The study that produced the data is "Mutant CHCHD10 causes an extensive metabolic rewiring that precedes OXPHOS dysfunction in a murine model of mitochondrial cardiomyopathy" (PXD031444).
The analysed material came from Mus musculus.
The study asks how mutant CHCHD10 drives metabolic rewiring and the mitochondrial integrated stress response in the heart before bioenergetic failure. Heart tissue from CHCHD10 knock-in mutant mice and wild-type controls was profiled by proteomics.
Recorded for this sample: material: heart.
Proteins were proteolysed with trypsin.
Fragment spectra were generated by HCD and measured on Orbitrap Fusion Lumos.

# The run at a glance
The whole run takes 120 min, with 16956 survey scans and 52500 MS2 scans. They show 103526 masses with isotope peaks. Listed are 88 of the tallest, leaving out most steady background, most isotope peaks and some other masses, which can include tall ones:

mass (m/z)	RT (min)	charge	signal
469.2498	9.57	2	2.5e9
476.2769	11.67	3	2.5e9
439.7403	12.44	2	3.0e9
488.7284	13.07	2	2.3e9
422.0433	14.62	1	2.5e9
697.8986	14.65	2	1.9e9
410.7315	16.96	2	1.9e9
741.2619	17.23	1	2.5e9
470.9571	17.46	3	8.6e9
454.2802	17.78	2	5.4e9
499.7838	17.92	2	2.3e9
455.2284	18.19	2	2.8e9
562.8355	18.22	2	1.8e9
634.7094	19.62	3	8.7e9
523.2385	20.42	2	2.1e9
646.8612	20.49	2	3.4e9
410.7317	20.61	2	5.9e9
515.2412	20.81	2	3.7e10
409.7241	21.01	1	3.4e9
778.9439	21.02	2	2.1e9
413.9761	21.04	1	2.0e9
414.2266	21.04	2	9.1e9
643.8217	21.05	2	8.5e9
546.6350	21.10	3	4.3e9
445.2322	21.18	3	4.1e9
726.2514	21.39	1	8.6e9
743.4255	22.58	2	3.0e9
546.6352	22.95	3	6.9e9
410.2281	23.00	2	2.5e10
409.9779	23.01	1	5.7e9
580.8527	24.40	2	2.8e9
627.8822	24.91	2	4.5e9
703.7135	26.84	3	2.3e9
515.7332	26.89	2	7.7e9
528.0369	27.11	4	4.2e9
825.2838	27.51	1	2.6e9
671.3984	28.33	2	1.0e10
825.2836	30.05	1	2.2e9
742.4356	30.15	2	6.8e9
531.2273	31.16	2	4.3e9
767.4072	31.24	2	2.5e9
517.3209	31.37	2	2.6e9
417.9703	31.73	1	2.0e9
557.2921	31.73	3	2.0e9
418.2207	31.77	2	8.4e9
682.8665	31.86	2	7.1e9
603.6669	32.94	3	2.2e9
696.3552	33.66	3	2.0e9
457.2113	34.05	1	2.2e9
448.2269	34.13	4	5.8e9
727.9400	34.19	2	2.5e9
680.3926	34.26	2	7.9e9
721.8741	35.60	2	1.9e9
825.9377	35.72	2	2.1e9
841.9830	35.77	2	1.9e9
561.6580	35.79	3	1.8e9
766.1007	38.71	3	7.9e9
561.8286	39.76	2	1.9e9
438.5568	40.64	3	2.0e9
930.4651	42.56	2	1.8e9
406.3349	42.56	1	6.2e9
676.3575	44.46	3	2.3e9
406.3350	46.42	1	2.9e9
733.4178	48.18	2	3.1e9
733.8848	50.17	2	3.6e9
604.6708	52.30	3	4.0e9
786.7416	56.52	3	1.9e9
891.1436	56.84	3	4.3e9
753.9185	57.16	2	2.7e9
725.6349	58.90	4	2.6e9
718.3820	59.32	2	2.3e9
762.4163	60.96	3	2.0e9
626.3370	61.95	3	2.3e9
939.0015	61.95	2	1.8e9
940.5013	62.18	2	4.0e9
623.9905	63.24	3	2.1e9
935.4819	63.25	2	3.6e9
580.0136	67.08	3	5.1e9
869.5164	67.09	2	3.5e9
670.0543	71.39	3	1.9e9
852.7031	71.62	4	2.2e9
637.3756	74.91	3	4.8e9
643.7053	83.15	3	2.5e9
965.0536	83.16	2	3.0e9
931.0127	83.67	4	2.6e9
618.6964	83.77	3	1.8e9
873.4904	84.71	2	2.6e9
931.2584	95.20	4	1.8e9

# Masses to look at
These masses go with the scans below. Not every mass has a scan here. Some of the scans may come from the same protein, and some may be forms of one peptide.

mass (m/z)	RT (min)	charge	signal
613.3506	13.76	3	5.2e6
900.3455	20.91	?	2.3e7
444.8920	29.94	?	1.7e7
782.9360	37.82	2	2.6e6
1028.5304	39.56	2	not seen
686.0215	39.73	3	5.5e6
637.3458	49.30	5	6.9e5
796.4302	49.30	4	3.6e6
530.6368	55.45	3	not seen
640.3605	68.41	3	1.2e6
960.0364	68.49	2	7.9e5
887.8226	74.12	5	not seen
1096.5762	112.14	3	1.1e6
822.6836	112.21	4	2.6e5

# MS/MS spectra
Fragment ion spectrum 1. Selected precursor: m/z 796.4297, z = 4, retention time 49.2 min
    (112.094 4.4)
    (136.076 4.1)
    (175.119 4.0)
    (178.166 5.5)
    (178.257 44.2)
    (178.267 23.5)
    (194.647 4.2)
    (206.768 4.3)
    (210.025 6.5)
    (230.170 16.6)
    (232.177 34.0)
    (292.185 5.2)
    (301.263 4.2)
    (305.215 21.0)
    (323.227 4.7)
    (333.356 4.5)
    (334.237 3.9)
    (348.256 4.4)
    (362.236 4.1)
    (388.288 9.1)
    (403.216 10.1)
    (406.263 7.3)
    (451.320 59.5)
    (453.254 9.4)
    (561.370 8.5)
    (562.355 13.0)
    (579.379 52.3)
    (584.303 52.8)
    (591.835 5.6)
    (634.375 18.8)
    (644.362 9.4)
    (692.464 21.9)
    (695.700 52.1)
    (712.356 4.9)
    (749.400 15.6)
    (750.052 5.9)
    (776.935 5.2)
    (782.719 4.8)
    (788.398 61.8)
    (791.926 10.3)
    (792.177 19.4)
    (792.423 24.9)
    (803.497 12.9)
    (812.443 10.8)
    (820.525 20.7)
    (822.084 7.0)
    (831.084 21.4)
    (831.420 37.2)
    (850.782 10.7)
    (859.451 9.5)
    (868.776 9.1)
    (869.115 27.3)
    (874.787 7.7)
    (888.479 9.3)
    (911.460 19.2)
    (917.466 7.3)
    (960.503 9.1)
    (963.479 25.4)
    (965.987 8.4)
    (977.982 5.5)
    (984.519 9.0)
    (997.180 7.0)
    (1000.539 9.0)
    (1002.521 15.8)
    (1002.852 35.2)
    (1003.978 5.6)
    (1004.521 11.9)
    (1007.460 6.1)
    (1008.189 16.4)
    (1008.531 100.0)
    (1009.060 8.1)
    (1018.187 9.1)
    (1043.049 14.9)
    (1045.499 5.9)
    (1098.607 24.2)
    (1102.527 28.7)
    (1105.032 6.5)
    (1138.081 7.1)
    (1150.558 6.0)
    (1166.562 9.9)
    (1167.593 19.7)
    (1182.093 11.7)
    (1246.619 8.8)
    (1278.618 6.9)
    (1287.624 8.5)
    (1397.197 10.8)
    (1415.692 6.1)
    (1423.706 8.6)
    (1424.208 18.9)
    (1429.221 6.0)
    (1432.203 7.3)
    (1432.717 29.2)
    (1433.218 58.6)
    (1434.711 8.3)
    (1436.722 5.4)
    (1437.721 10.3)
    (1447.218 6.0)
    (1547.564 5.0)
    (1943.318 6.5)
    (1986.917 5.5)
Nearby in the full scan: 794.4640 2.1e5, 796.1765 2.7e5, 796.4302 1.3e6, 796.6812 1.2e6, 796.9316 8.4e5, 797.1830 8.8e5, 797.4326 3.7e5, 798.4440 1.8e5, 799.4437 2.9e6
Matches:
- [TMTpro]-TVEDRFDQQK[TMTpro]NDYDQLQK[TMTpro], secure, 99%
Protein: Desmoplakin (Dsp, E9Q557)
Peaks accounted for: 788.398 is b14 3+, 451.320 is y1, 584.303 is b7 2+, 579.379 is y2, 695.700 is b12 3+, 831.420 is b15 3+ isotope, 869.115 is b16 3+ isotope, 792.423 is precursor-NH3 4+ isotope, 1098.607 is y6, 692.464 is y3, 831.084 is b15 3+, 305.215 is tag ion, 820.525 is y4, 1167.593 is b7, 792.177 is precursor-NH3 4+, 911.460 is b17 3+, 634.375 is b3, 749.400 is b4, 1043.049 is b12 2+, 562.355 is y2-NH3, 803.497 is y4-NH3, 1182.093 is b14 2+, 791.926 is precursor-H2O 4+, 453.254 is b5 2+, 888.479 is b5-NH3, 868.776 is b16 3+, 1423.706 is b9, 561.370 is y2-H2O, 406.263 is b1, 1278.618 is b8-NH3, 1150.558 is b7-NH3, 750.052 is b13 3+, 712.356 is b9 2+, 136.076 is Imm-Y

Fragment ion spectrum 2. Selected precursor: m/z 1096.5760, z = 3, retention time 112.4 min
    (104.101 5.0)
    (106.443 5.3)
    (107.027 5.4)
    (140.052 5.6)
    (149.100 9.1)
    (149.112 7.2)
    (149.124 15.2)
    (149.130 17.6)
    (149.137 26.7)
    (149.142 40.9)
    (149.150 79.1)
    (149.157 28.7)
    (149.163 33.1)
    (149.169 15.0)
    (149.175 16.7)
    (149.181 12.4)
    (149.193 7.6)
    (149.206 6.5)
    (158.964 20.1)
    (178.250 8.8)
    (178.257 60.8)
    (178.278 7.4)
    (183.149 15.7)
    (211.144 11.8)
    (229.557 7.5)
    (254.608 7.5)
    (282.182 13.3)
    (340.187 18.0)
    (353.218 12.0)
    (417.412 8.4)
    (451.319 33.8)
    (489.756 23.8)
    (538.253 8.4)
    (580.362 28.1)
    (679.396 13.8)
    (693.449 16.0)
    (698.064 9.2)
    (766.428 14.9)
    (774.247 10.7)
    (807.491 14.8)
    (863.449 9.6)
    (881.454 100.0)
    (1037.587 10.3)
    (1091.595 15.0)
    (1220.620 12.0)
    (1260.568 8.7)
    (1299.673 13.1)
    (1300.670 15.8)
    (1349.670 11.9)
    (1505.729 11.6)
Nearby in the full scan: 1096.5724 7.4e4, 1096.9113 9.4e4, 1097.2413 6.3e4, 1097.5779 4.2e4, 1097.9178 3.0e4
Matches:
- [TMTpro]-SSSLSDPLEESSPIAAIFDTENLEK[TMTpro], secure, 99%
Protein: Desmoplakin (Dsp, E9Q557)
Peaks accounted for: 881.454 is b6, 451.319 is y1, 580.362 is y2, 340.187 is int(PLE), 693.449 is y3, 1300.670 is y8 isotope, 1091.595 is b8, 766.428 is b5, 807.491 is y4, 679.396 is b4, 282.182 is int(PIA), 1299.673 is y8, 353.218 is int(PIAA), 1220.620 is b9, 1349.670 is b10, 1505.729 is b12-H2O, 1037.587 is y6, 863.449 is b6-H2O

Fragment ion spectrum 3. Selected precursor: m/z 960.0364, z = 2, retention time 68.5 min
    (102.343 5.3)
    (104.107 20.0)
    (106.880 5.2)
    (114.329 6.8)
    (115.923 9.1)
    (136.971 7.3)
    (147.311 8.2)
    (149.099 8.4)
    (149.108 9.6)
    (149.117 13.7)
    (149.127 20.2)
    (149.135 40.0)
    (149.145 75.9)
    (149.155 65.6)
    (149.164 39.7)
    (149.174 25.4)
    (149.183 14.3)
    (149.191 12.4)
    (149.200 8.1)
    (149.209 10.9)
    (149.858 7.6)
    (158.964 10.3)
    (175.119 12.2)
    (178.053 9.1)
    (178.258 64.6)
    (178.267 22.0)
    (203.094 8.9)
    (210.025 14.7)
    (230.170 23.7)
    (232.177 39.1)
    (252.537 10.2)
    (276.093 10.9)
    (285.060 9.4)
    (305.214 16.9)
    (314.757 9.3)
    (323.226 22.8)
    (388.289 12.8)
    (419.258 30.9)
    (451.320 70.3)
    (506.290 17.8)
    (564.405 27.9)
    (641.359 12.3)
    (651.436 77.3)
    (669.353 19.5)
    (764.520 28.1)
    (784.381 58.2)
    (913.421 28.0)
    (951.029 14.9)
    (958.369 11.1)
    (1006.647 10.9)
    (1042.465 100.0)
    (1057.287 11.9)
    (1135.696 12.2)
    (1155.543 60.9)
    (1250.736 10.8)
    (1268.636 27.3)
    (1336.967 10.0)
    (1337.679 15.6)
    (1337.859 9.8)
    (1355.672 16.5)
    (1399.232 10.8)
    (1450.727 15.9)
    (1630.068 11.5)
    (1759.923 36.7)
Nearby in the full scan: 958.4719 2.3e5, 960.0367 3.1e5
Matches:
- [TMTpro]-NSYDEEIISLK[TMTpro], secure, 99%
Protein: Desmoplakin (Dsp, E9Q557)
Peaks accounted for: 1042.465 is b6, 651.436 is y3, 451.320 is y1, 1155.543 is b7, 784.381 is b4, 419.258 is b1, 764.520 is y4, 913.421 is b5, 564.405 is y2, 1268.636 is b8, 669.353 is b3, 506.290 is b2, 305.214 is tag ion, 1355.672 is b9, 1450.727 is b10-H2O, 951.029 is precursor-H2O 2+, 641.359 is a3, 1135.696 is y7, 1006.647 is y6

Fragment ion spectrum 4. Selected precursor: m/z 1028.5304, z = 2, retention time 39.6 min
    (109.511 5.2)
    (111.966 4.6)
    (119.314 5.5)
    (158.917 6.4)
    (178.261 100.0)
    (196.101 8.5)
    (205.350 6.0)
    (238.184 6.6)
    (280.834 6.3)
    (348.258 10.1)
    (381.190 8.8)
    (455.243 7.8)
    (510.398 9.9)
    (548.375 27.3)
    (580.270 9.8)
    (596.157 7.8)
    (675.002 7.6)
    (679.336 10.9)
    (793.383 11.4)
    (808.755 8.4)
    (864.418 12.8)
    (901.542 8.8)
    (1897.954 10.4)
Matches:
- [TMTpro]-C[Carbamidomethyl]DVGGALGQGC[Carbamidomethyl]EPK[TMTpro], probable, 90%
Protein: Laminin subunit alpha-5 (Lama5, Q61001)
Peaks accounted for: 548.375 is y2, 864.418 is b6, 793.383 is b5, 679.336 is b3, 580.270 is b2

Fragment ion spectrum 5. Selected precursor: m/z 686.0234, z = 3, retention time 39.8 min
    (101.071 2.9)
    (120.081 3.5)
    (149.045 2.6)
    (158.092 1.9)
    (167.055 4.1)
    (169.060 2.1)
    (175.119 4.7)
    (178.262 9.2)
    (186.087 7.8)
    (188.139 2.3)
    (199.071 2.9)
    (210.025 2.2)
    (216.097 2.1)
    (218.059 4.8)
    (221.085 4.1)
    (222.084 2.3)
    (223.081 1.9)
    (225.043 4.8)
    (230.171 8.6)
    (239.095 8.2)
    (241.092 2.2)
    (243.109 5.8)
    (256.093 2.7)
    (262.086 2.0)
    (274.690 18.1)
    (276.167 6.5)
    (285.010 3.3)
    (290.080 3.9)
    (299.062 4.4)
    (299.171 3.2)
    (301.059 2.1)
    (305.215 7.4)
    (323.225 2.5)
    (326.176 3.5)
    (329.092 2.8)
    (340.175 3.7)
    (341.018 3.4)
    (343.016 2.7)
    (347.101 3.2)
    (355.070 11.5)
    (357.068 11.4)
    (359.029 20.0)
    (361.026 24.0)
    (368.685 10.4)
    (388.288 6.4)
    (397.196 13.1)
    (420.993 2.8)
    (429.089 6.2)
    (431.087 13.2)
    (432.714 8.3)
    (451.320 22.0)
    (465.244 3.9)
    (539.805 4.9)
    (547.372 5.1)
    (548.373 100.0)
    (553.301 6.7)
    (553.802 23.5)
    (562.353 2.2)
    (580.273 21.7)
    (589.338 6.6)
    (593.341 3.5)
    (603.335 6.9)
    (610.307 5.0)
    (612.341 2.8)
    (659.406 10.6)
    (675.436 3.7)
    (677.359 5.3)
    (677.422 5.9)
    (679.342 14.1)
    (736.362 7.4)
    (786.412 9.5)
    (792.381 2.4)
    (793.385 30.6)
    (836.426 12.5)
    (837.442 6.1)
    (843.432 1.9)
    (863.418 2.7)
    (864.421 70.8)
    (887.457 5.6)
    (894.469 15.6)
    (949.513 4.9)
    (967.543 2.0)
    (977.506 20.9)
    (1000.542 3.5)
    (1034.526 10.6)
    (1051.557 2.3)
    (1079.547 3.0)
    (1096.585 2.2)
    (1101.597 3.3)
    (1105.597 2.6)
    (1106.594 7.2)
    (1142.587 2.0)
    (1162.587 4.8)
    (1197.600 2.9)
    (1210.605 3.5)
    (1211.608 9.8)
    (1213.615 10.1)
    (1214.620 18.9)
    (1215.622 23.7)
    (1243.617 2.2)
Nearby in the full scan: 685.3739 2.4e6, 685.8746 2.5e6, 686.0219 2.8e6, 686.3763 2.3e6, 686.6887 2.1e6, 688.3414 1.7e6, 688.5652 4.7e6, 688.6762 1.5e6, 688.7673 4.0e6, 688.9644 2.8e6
Same neutral mass as scan 4, in a different charge state and at about the same time. Recurring here: scan 4's b2, b3, b5, b6 and y2.
Matches:
- [TMTpro]-C[Carbamidomethyl]DVGGALGQGC[Carbamidomethyl]EPK[TMTpro], secure, 99%
Protein: Laminin subunit alpha-5 (Lama5, Q61001)
Peaks accounted for: 548.373 is y2, 864.421 is b6, 793.385 is b5, 451.320 is y1, 580.273 is b2, 977.506 is b7, 274.690 is y2 2+, 894.469 is y5, 679.342 is b3, 836.426 is a6, 659.406 is y3-H2O, 1034.526 is b8, 186.087 is int(GQ), 736.362 is b4, 305.215 is tag ion, 837.442 is y4, 677.422 is y3, 243.109 is int(GQG), 949.513 is a7, 218.059 is int(GC[Carbamidomethyl]), 1162.587 is b9, 465.244 is b1, 290.080 is int(C[Carbamidomethyl]E), 299.171 is int(LGQ), 347.101 is int(GC[Carbamidomethyl]E), 1079.547 is y7, 101.071 is Imm-Q, 329.092 is int(GC[Carbamidomethyl]E-H2O), 262.086 is int(C[Carbamidomethyl]E-CO), 158.092 is int(GQ-CO)

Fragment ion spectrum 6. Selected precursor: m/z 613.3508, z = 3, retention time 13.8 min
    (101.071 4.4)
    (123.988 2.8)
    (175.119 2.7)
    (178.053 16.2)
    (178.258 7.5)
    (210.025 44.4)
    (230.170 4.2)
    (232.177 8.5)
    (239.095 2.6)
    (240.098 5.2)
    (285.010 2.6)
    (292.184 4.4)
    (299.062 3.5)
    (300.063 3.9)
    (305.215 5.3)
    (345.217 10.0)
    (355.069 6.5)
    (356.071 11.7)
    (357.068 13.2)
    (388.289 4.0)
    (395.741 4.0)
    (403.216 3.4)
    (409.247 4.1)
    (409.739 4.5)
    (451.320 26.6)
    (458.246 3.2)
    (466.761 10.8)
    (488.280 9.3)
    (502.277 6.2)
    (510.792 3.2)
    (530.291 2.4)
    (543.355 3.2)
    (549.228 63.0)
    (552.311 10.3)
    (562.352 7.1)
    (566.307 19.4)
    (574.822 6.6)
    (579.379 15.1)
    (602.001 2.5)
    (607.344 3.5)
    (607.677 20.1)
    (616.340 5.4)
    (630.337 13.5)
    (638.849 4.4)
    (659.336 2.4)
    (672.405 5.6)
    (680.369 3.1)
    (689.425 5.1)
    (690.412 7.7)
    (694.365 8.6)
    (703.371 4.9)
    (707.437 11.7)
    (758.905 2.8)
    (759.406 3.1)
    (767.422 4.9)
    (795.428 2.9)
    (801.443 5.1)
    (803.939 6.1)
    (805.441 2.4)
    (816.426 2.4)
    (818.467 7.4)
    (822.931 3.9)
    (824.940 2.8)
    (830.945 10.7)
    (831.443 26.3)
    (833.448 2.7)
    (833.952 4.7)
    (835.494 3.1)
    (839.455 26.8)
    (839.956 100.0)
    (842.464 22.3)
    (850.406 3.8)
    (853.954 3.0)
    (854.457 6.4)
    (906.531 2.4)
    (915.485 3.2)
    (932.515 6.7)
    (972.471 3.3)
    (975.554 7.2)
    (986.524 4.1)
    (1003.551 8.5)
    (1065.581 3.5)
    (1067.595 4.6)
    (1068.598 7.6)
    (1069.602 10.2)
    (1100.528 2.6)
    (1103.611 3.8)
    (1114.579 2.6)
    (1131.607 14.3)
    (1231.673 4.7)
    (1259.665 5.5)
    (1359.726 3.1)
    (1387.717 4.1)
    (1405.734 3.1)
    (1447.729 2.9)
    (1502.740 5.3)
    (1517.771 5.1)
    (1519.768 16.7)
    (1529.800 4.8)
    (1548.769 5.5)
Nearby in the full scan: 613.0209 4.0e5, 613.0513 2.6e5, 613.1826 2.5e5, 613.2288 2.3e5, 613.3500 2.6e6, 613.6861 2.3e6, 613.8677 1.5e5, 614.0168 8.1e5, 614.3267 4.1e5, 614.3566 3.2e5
Matches:
- [TMTpro]-RVEENAQQQK[TMTpro], secure, 99%
Protein: Desmoplakin (Dsp, E9Q557)
Peaks accounted for: 451.320 is y1, 607.677 is precursor-NH3 3+, 566.307 is b7 2+, 579.379 is y2, 1131.607 is b7, 630.337 is b8 2+, 707.437 is y3, 466.761 is b5 2+, 345.217 is b3 2+, 694.365 is b9 2+, 1003.551 is b6, 690.412 is y3-NH3, 818.467 is b4, 975.554 is a6, 562.352 is y2-NH3, 932.515 is b5, 502.277 is b6 2+, 672.405 is b3-NH3, 1259.665 is b8, 305.215 is tag ion, 689.425 is b3, 801.443 is b4-NH3, 1231.673 is a8, 409.739 is b4 2+, 101.071 is Imm-Q, 1387.717 is b9, 986.524 is b6-NH3, 1103.611 is a7, 607.344 is precursor-H2O 3+, 543.355 is b2-NH3, 510.792 is y6 2+, 915.485 is b5-NH3, 458.246 is b5-NH3 2+, 680.369 is y9-H2O 2+, 835.494 is y4, 1359.726 is y9-H2O, 1114.579 is b7-NH3, 906.531 is y5

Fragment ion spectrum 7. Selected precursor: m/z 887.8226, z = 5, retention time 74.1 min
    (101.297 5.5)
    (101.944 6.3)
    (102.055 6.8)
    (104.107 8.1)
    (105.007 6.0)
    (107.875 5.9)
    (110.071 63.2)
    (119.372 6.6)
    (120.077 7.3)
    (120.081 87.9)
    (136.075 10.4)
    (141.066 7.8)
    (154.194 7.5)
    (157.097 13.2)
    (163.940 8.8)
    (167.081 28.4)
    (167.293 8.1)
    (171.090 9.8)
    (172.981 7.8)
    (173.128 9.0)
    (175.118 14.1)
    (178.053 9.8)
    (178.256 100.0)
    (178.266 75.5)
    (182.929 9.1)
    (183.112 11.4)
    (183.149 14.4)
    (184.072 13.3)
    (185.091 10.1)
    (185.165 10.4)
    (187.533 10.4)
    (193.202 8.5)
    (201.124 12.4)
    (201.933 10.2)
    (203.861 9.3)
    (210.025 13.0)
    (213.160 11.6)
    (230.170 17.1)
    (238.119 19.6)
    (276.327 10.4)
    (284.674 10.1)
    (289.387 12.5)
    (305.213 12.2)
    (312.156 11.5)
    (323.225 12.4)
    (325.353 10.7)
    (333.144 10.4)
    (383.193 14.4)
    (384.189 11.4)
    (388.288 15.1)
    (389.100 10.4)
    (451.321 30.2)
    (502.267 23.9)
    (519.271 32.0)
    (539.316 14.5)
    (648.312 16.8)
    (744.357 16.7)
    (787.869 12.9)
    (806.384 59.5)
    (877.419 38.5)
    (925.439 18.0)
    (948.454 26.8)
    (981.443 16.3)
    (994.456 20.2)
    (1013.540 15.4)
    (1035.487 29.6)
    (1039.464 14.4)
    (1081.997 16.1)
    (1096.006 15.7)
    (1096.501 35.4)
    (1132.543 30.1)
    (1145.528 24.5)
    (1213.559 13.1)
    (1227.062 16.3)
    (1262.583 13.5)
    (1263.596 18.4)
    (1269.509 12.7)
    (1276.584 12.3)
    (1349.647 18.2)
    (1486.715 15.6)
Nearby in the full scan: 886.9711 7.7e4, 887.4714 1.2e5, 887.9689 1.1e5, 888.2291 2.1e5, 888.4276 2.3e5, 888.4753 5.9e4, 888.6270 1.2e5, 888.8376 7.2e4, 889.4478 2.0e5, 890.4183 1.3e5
Matches:
- VTEAC[Carbamidomethyl]TYRPSALHSTENC[Carbamidomethyl]LVYAHLPLDGFPSAAGTEALC[Carbamidomethyl]R, probable, 90%
Protein: Laminin subunit alpha-5 (Lama5, Q61001)
Peaks accounted for: 120.081 is Imm-F, 110.071 is Imm-H, 806.384 is y7, 877.419 is y8, 1096.501 is b19 2+ isotope, 519.271 is y4, 1132.543 is y11, 1035.487 is y10, 167.081 is int(PS-H2O), 948.454 is y9, 1145.528 is b20 2+, 1349.647 is b12, 925.439 is b24 3+, 648.312 is y5, 1227.062 is b21 2+, 981.443 is b8, 1096.006 is b19 2+, 1486.715 is b13, 383.193 is b4-H2O, 1039.464 is b18 2+, 175.118 is y1, 1262.583 is b22 2+, 157.097 is int(PS-CO), 201.124 is b2, 213.160 is int(LV), 312.156 is b3-H2O, 384.189 is int(PSAAG), 183.112 is b2-H2O, 185.165 is int(LV-CO), 136.075 is Imm-Y, 185.091 is int(PS), 173.128 is a2, 102.055 is Imm-E

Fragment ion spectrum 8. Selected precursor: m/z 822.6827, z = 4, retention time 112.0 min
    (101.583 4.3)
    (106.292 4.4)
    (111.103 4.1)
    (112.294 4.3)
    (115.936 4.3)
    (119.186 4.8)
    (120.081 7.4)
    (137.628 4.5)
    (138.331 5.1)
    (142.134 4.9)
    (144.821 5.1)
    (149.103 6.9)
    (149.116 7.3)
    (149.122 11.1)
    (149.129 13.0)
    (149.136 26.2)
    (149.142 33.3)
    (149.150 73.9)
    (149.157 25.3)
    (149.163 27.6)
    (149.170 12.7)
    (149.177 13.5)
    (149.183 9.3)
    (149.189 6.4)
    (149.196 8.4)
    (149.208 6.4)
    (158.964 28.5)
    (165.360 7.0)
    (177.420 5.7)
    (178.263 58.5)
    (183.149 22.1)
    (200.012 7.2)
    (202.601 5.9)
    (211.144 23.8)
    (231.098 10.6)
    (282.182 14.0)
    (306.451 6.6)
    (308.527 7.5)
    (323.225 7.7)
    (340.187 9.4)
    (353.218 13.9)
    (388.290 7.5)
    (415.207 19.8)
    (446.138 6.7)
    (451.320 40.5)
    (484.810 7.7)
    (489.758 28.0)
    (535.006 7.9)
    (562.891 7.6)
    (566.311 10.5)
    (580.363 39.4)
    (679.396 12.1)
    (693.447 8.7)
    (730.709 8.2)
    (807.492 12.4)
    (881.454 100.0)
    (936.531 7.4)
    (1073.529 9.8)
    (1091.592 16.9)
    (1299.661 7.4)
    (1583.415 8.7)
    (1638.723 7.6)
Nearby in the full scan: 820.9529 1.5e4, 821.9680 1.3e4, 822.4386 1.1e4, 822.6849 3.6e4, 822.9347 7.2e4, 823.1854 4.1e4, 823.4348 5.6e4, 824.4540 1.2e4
Same neutral mass as scan 2, at another charge and at about the same time. Recurring here: that scan's b4, b6, b8, y1, y2, y3 and y4.
Matches:
- [TMTpro]-SSSLSDPLEESSPIAAIFDTENLEK[TMTpro], probable, 90%
Protein: Desmoplakin (Dsp, E9Q557)
Peaks accounted for: 881.454 is b6, 451.320 is y1, 580.363 is y2, 1091.592 is b8, 282.182 is int(PIA), 353.218 is int(PIAA), 807.492 is y4, 679.396 is b4, 566.311 is b3, 340.187 is int(PLE), 693.447 is y3, 936.531 is y5, 120.081 is Imm-F

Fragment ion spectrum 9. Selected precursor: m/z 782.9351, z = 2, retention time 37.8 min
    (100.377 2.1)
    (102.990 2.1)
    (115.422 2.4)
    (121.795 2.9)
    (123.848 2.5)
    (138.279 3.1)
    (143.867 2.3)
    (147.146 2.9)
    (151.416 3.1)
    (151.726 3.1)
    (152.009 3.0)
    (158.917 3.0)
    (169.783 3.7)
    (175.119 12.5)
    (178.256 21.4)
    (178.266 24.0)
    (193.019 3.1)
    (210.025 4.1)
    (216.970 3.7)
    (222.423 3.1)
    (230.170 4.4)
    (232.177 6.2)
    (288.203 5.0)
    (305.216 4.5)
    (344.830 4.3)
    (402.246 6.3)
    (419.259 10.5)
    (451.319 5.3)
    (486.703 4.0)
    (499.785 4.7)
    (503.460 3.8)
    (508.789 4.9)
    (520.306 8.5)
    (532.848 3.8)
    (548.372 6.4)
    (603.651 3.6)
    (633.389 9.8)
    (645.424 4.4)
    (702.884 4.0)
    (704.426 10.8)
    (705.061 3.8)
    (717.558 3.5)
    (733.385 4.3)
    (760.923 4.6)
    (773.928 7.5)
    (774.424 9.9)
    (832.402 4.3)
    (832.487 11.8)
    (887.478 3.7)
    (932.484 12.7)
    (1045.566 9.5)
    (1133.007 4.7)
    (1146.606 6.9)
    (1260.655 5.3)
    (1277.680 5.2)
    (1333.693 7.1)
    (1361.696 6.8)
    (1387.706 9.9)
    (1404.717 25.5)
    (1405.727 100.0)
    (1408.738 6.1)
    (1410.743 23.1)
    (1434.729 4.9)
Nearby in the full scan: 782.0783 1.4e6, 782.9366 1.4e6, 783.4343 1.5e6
Matches:
- [TMTpro]-NTLAQTTENLR, secure, 99%
Protein: Desmoplakin (Dsp, E9Q557)
Peaks accounted for: 932.484 is y8, 175.119 is y1, 832.487 is b5, 704.426 is b4, 419.259 is b1, 774.424 is precursor-NH3 2+, 633.389 is b3, 1045.566 is y9, 520.306 is b2, 773.928 is precursor-H2O 2+, 1146.606 is y10, 402.246 is y3, 1277.680 is b9, 288.203 is y2, 305.216 is tag ion, 733.385 is y6

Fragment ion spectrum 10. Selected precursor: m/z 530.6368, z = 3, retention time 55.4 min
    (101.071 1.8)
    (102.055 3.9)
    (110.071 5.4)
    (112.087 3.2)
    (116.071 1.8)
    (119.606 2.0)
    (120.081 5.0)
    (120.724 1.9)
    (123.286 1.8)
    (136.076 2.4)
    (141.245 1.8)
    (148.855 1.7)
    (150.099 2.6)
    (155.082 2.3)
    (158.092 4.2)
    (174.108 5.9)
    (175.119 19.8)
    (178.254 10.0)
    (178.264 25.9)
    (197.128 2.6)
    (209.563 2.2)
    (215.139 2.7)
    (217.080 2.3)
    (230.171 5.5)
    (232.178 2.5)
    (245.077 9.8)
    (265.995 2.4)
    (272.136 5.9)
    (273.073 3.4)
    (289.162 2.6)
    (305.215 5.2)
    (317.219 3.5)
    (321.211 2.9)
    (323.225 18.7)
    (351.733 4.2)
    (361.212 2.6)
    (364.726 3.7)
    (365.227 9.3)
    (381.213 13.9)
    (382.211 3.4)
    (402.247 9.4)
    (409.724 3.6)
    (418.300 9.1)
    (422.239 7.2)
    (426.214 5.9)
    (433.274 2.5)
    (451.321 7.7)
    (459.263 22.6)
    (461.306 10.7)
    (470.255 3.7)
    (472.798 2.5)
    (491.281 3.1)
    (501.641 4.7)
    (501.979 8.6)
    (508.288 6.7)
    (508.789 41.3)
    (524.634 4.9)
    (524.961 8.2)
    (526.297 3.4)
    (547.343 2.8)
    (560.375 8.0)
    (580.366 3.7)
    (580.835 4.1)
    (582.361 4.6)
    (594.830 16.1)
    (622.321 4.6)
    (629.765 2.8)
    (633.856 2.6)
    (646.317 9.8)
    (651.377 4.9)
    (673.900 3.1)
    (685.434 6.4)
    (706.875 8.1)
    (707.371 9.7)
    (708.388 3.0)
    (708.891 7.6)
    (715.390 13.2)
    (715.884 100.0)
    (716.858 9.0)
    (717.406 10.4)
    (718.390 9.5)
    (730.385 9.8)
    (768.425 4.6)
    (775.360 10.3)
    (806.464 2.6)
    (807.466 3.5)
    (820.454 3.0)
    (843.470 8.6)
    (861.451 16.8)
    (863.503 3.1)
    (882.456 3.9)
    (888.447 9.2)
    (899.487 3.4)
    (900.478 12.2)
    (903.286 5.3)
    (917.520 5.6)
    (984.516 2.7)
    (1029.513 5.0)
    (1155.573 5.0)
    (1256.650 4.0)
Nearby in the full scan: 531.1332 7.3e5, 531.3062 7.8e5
Matches:
- [TMTpro]-LQRLEDELNR, secure, 99%
Protein: Desmoplakin (Dsp, E9Q557)
Peaks accounted for: 175.119 is y1, 594.830 is b7 2+, 775.360 is y6, 646.317 is y5, 402.247 is y3, 888.447 is y7, 418.300 is b1, 524.961 is precursor-NH3 3+, 685.434 is b3-NH3, 272.136 is y2-NH3, 305.215 is tag ion, 1155.573 is y9-NH3, 524.634 is precursor-H2O 3+, 651.377 is b8 2+, 158.092 is y1-NH3, 351.733 is b3 2+, 102.055 is Imm-E, 112.087 is Imm-R-NH3, 708.388 is b9 2+, 289.162 is y2, 472.798 is b5 2+, 101.071 is Imm-Q

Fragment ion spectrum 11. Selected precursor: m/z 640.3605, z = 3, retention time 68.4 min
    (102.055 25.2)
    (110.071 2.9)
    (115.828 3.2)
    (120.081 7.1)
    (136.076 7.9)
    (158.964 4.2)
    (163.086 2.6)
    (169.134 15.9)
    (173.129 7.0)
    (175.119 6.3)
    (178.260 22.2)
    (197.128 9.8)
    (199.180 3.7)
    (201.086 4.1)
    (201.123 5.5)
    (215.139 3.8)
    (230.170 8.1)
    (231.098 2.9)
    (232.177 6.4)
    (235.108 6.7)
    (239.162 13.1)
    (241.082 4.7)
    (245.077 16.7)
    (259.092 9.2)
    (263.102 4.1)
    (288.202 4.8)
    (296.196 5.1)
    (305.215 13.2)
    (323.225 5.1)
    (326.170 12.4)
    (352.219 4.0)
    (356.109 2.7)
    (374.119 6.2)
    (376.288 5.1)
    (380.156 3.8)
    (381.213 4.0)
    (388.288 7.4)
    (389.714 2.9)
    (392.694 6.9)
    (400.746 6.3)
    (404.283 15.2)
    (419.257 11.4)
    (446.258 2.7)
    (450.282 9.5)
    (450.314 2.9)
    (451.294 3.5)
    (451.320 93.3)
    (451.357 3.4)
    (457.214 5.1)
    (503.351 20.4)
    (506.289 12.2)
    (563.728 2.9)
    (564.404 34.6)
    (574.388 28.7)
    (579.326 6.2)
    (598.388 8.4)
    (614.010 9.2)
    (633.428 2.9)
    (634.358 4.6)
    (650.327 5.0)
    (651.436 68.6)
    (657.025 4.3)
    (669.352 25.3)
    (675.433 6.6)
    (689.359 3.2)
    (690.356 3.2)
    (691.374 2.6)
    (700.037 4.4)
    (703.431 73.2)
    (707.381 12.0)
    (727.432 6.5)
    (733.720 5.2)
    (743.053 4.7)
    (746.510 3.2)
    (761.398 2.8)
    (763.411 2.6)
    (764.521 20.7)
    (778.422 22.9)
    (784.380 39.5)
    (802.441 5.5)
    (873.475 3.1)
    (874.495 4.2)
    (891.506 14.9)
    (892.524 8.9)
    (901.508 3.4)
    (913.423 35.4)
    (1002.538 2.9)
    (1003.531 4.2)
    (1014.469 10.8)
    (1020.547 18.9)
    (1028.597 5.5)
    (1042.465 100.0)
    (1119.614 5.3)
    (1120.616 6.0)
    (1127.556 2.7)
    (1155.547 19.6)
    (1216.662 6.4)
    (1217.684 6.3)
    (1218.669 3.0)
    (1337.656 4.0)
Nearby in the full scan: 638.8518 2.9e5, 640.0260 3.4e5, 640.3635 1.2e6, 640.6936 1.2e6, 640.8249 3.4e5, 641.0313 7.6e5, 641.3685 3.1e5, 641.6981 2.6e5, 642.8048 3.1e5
Same neutral mass as scan 3, in a different charge state and at about the same time. The peaks in common include scan 3's b4, b5, b6, b7, y1, y2, y3 and y4.
Matches:
- [TMTpro]-NSYDEEIISLK[TMTpro], secure, 99%
Protein: Desmoplakin (Dsp, E9Q557)
Peaks accounted for: 1042.465 is b6, 451.320 is y1, 651.436 is y3, 784.380 is b4, 913.423 is b5, 564.404 is y2, 669.352 is b3, 102.055 is Imm-E, 764.521 is y4, 1155.547 is b7, 245.077 is int(DE), 305.215 is tag ion, 506.289 is b2, 419.257 is b1, 1014.469 is a6, 259.092 is int(EE), 136.076 is Imm-Y, 173.129 is int(IS-CO), 374.119 is int(DEE), 201.123 is int(IS), 241.082 is int(EE-H2O), 634.358 is precursor-H2O 3+, 1337.656 is b9-H2O, 746.510 is y4-H2O, 633.428 is y3-H2O, 231.098 is int(EE-CO), 1127.556 is a7, 356.109 is int(DEE-H2O)

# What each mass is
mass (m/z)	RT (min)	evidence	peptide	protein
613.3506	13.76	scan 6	[TMTpro]-RVEENAQQQK[TMTpro]	Dsp
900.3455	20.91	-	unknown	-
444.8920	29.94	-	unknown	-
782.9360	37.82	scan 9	[TMTpro]-NTLAQTTENLR	Dsp
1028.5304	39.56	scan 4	[TMTpro]-C[Carbamidomethyl]DVGGALGQGC[Carbamidomethyl]EPK[TMTpro]	Lama5
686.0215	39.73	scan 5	[TMTpro]-C[Carbamidomethyl]DVGGALGQGC[Carbamidomethyl]EPK[TMTpro]	Lama5
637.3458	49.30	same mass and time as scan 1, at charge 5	[TMTpro]-TVEDRFDQQK[TMTpro]NDYDQLQK[TMTpro]	Dsp
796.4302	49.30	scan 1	[TMTpro]-TVEDRFDQQK[TMTpro]NDYDQLQK[TMTpro]	Dsp
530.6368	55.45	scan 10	[TMTpro]-LQRLEDELNR	Dsp
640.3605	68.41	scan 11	[TMTpro]-NSYDEEIISLK[TMTpro]	Dsp
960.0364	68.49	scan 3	[TMTpro]-NSYDEEIISLK[TMTpro]	Dsp
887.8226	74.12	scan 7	VTEAC[Carbamidomethyl]TYRPSALHSTENC[Carbamidomethyl]LVYAHLPLDGFPSAAGTEALC[Carbamidomethyl]R	Lama5
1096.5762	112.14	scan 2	[TMTpro]-SSSLSDPLEESSPIAAIFDTENLEK[TMTpro]	Dsp
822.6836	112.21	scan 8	[TMTpro]-SSSLSDPLEESSPIAAIFDTENLEK[TMTpro]	Dsp

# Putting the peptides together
- Scans 1, 2, 3, 6, 8, 9, 10 and 11: 6 peptides of Desmoplakin (Dsp, E9Q557). These scans cover residues 1139-1156, 1365-1375, 1426-1446, 1841-1850 and 2618-2642 of its 2883 residues.
- Scans 4, 5 and 7: 2 peptides of Laminin subunit alpha-5 (Lama5, Q61001). These scans cover residues 836-849 and 1032-1071 of its 3718 residues.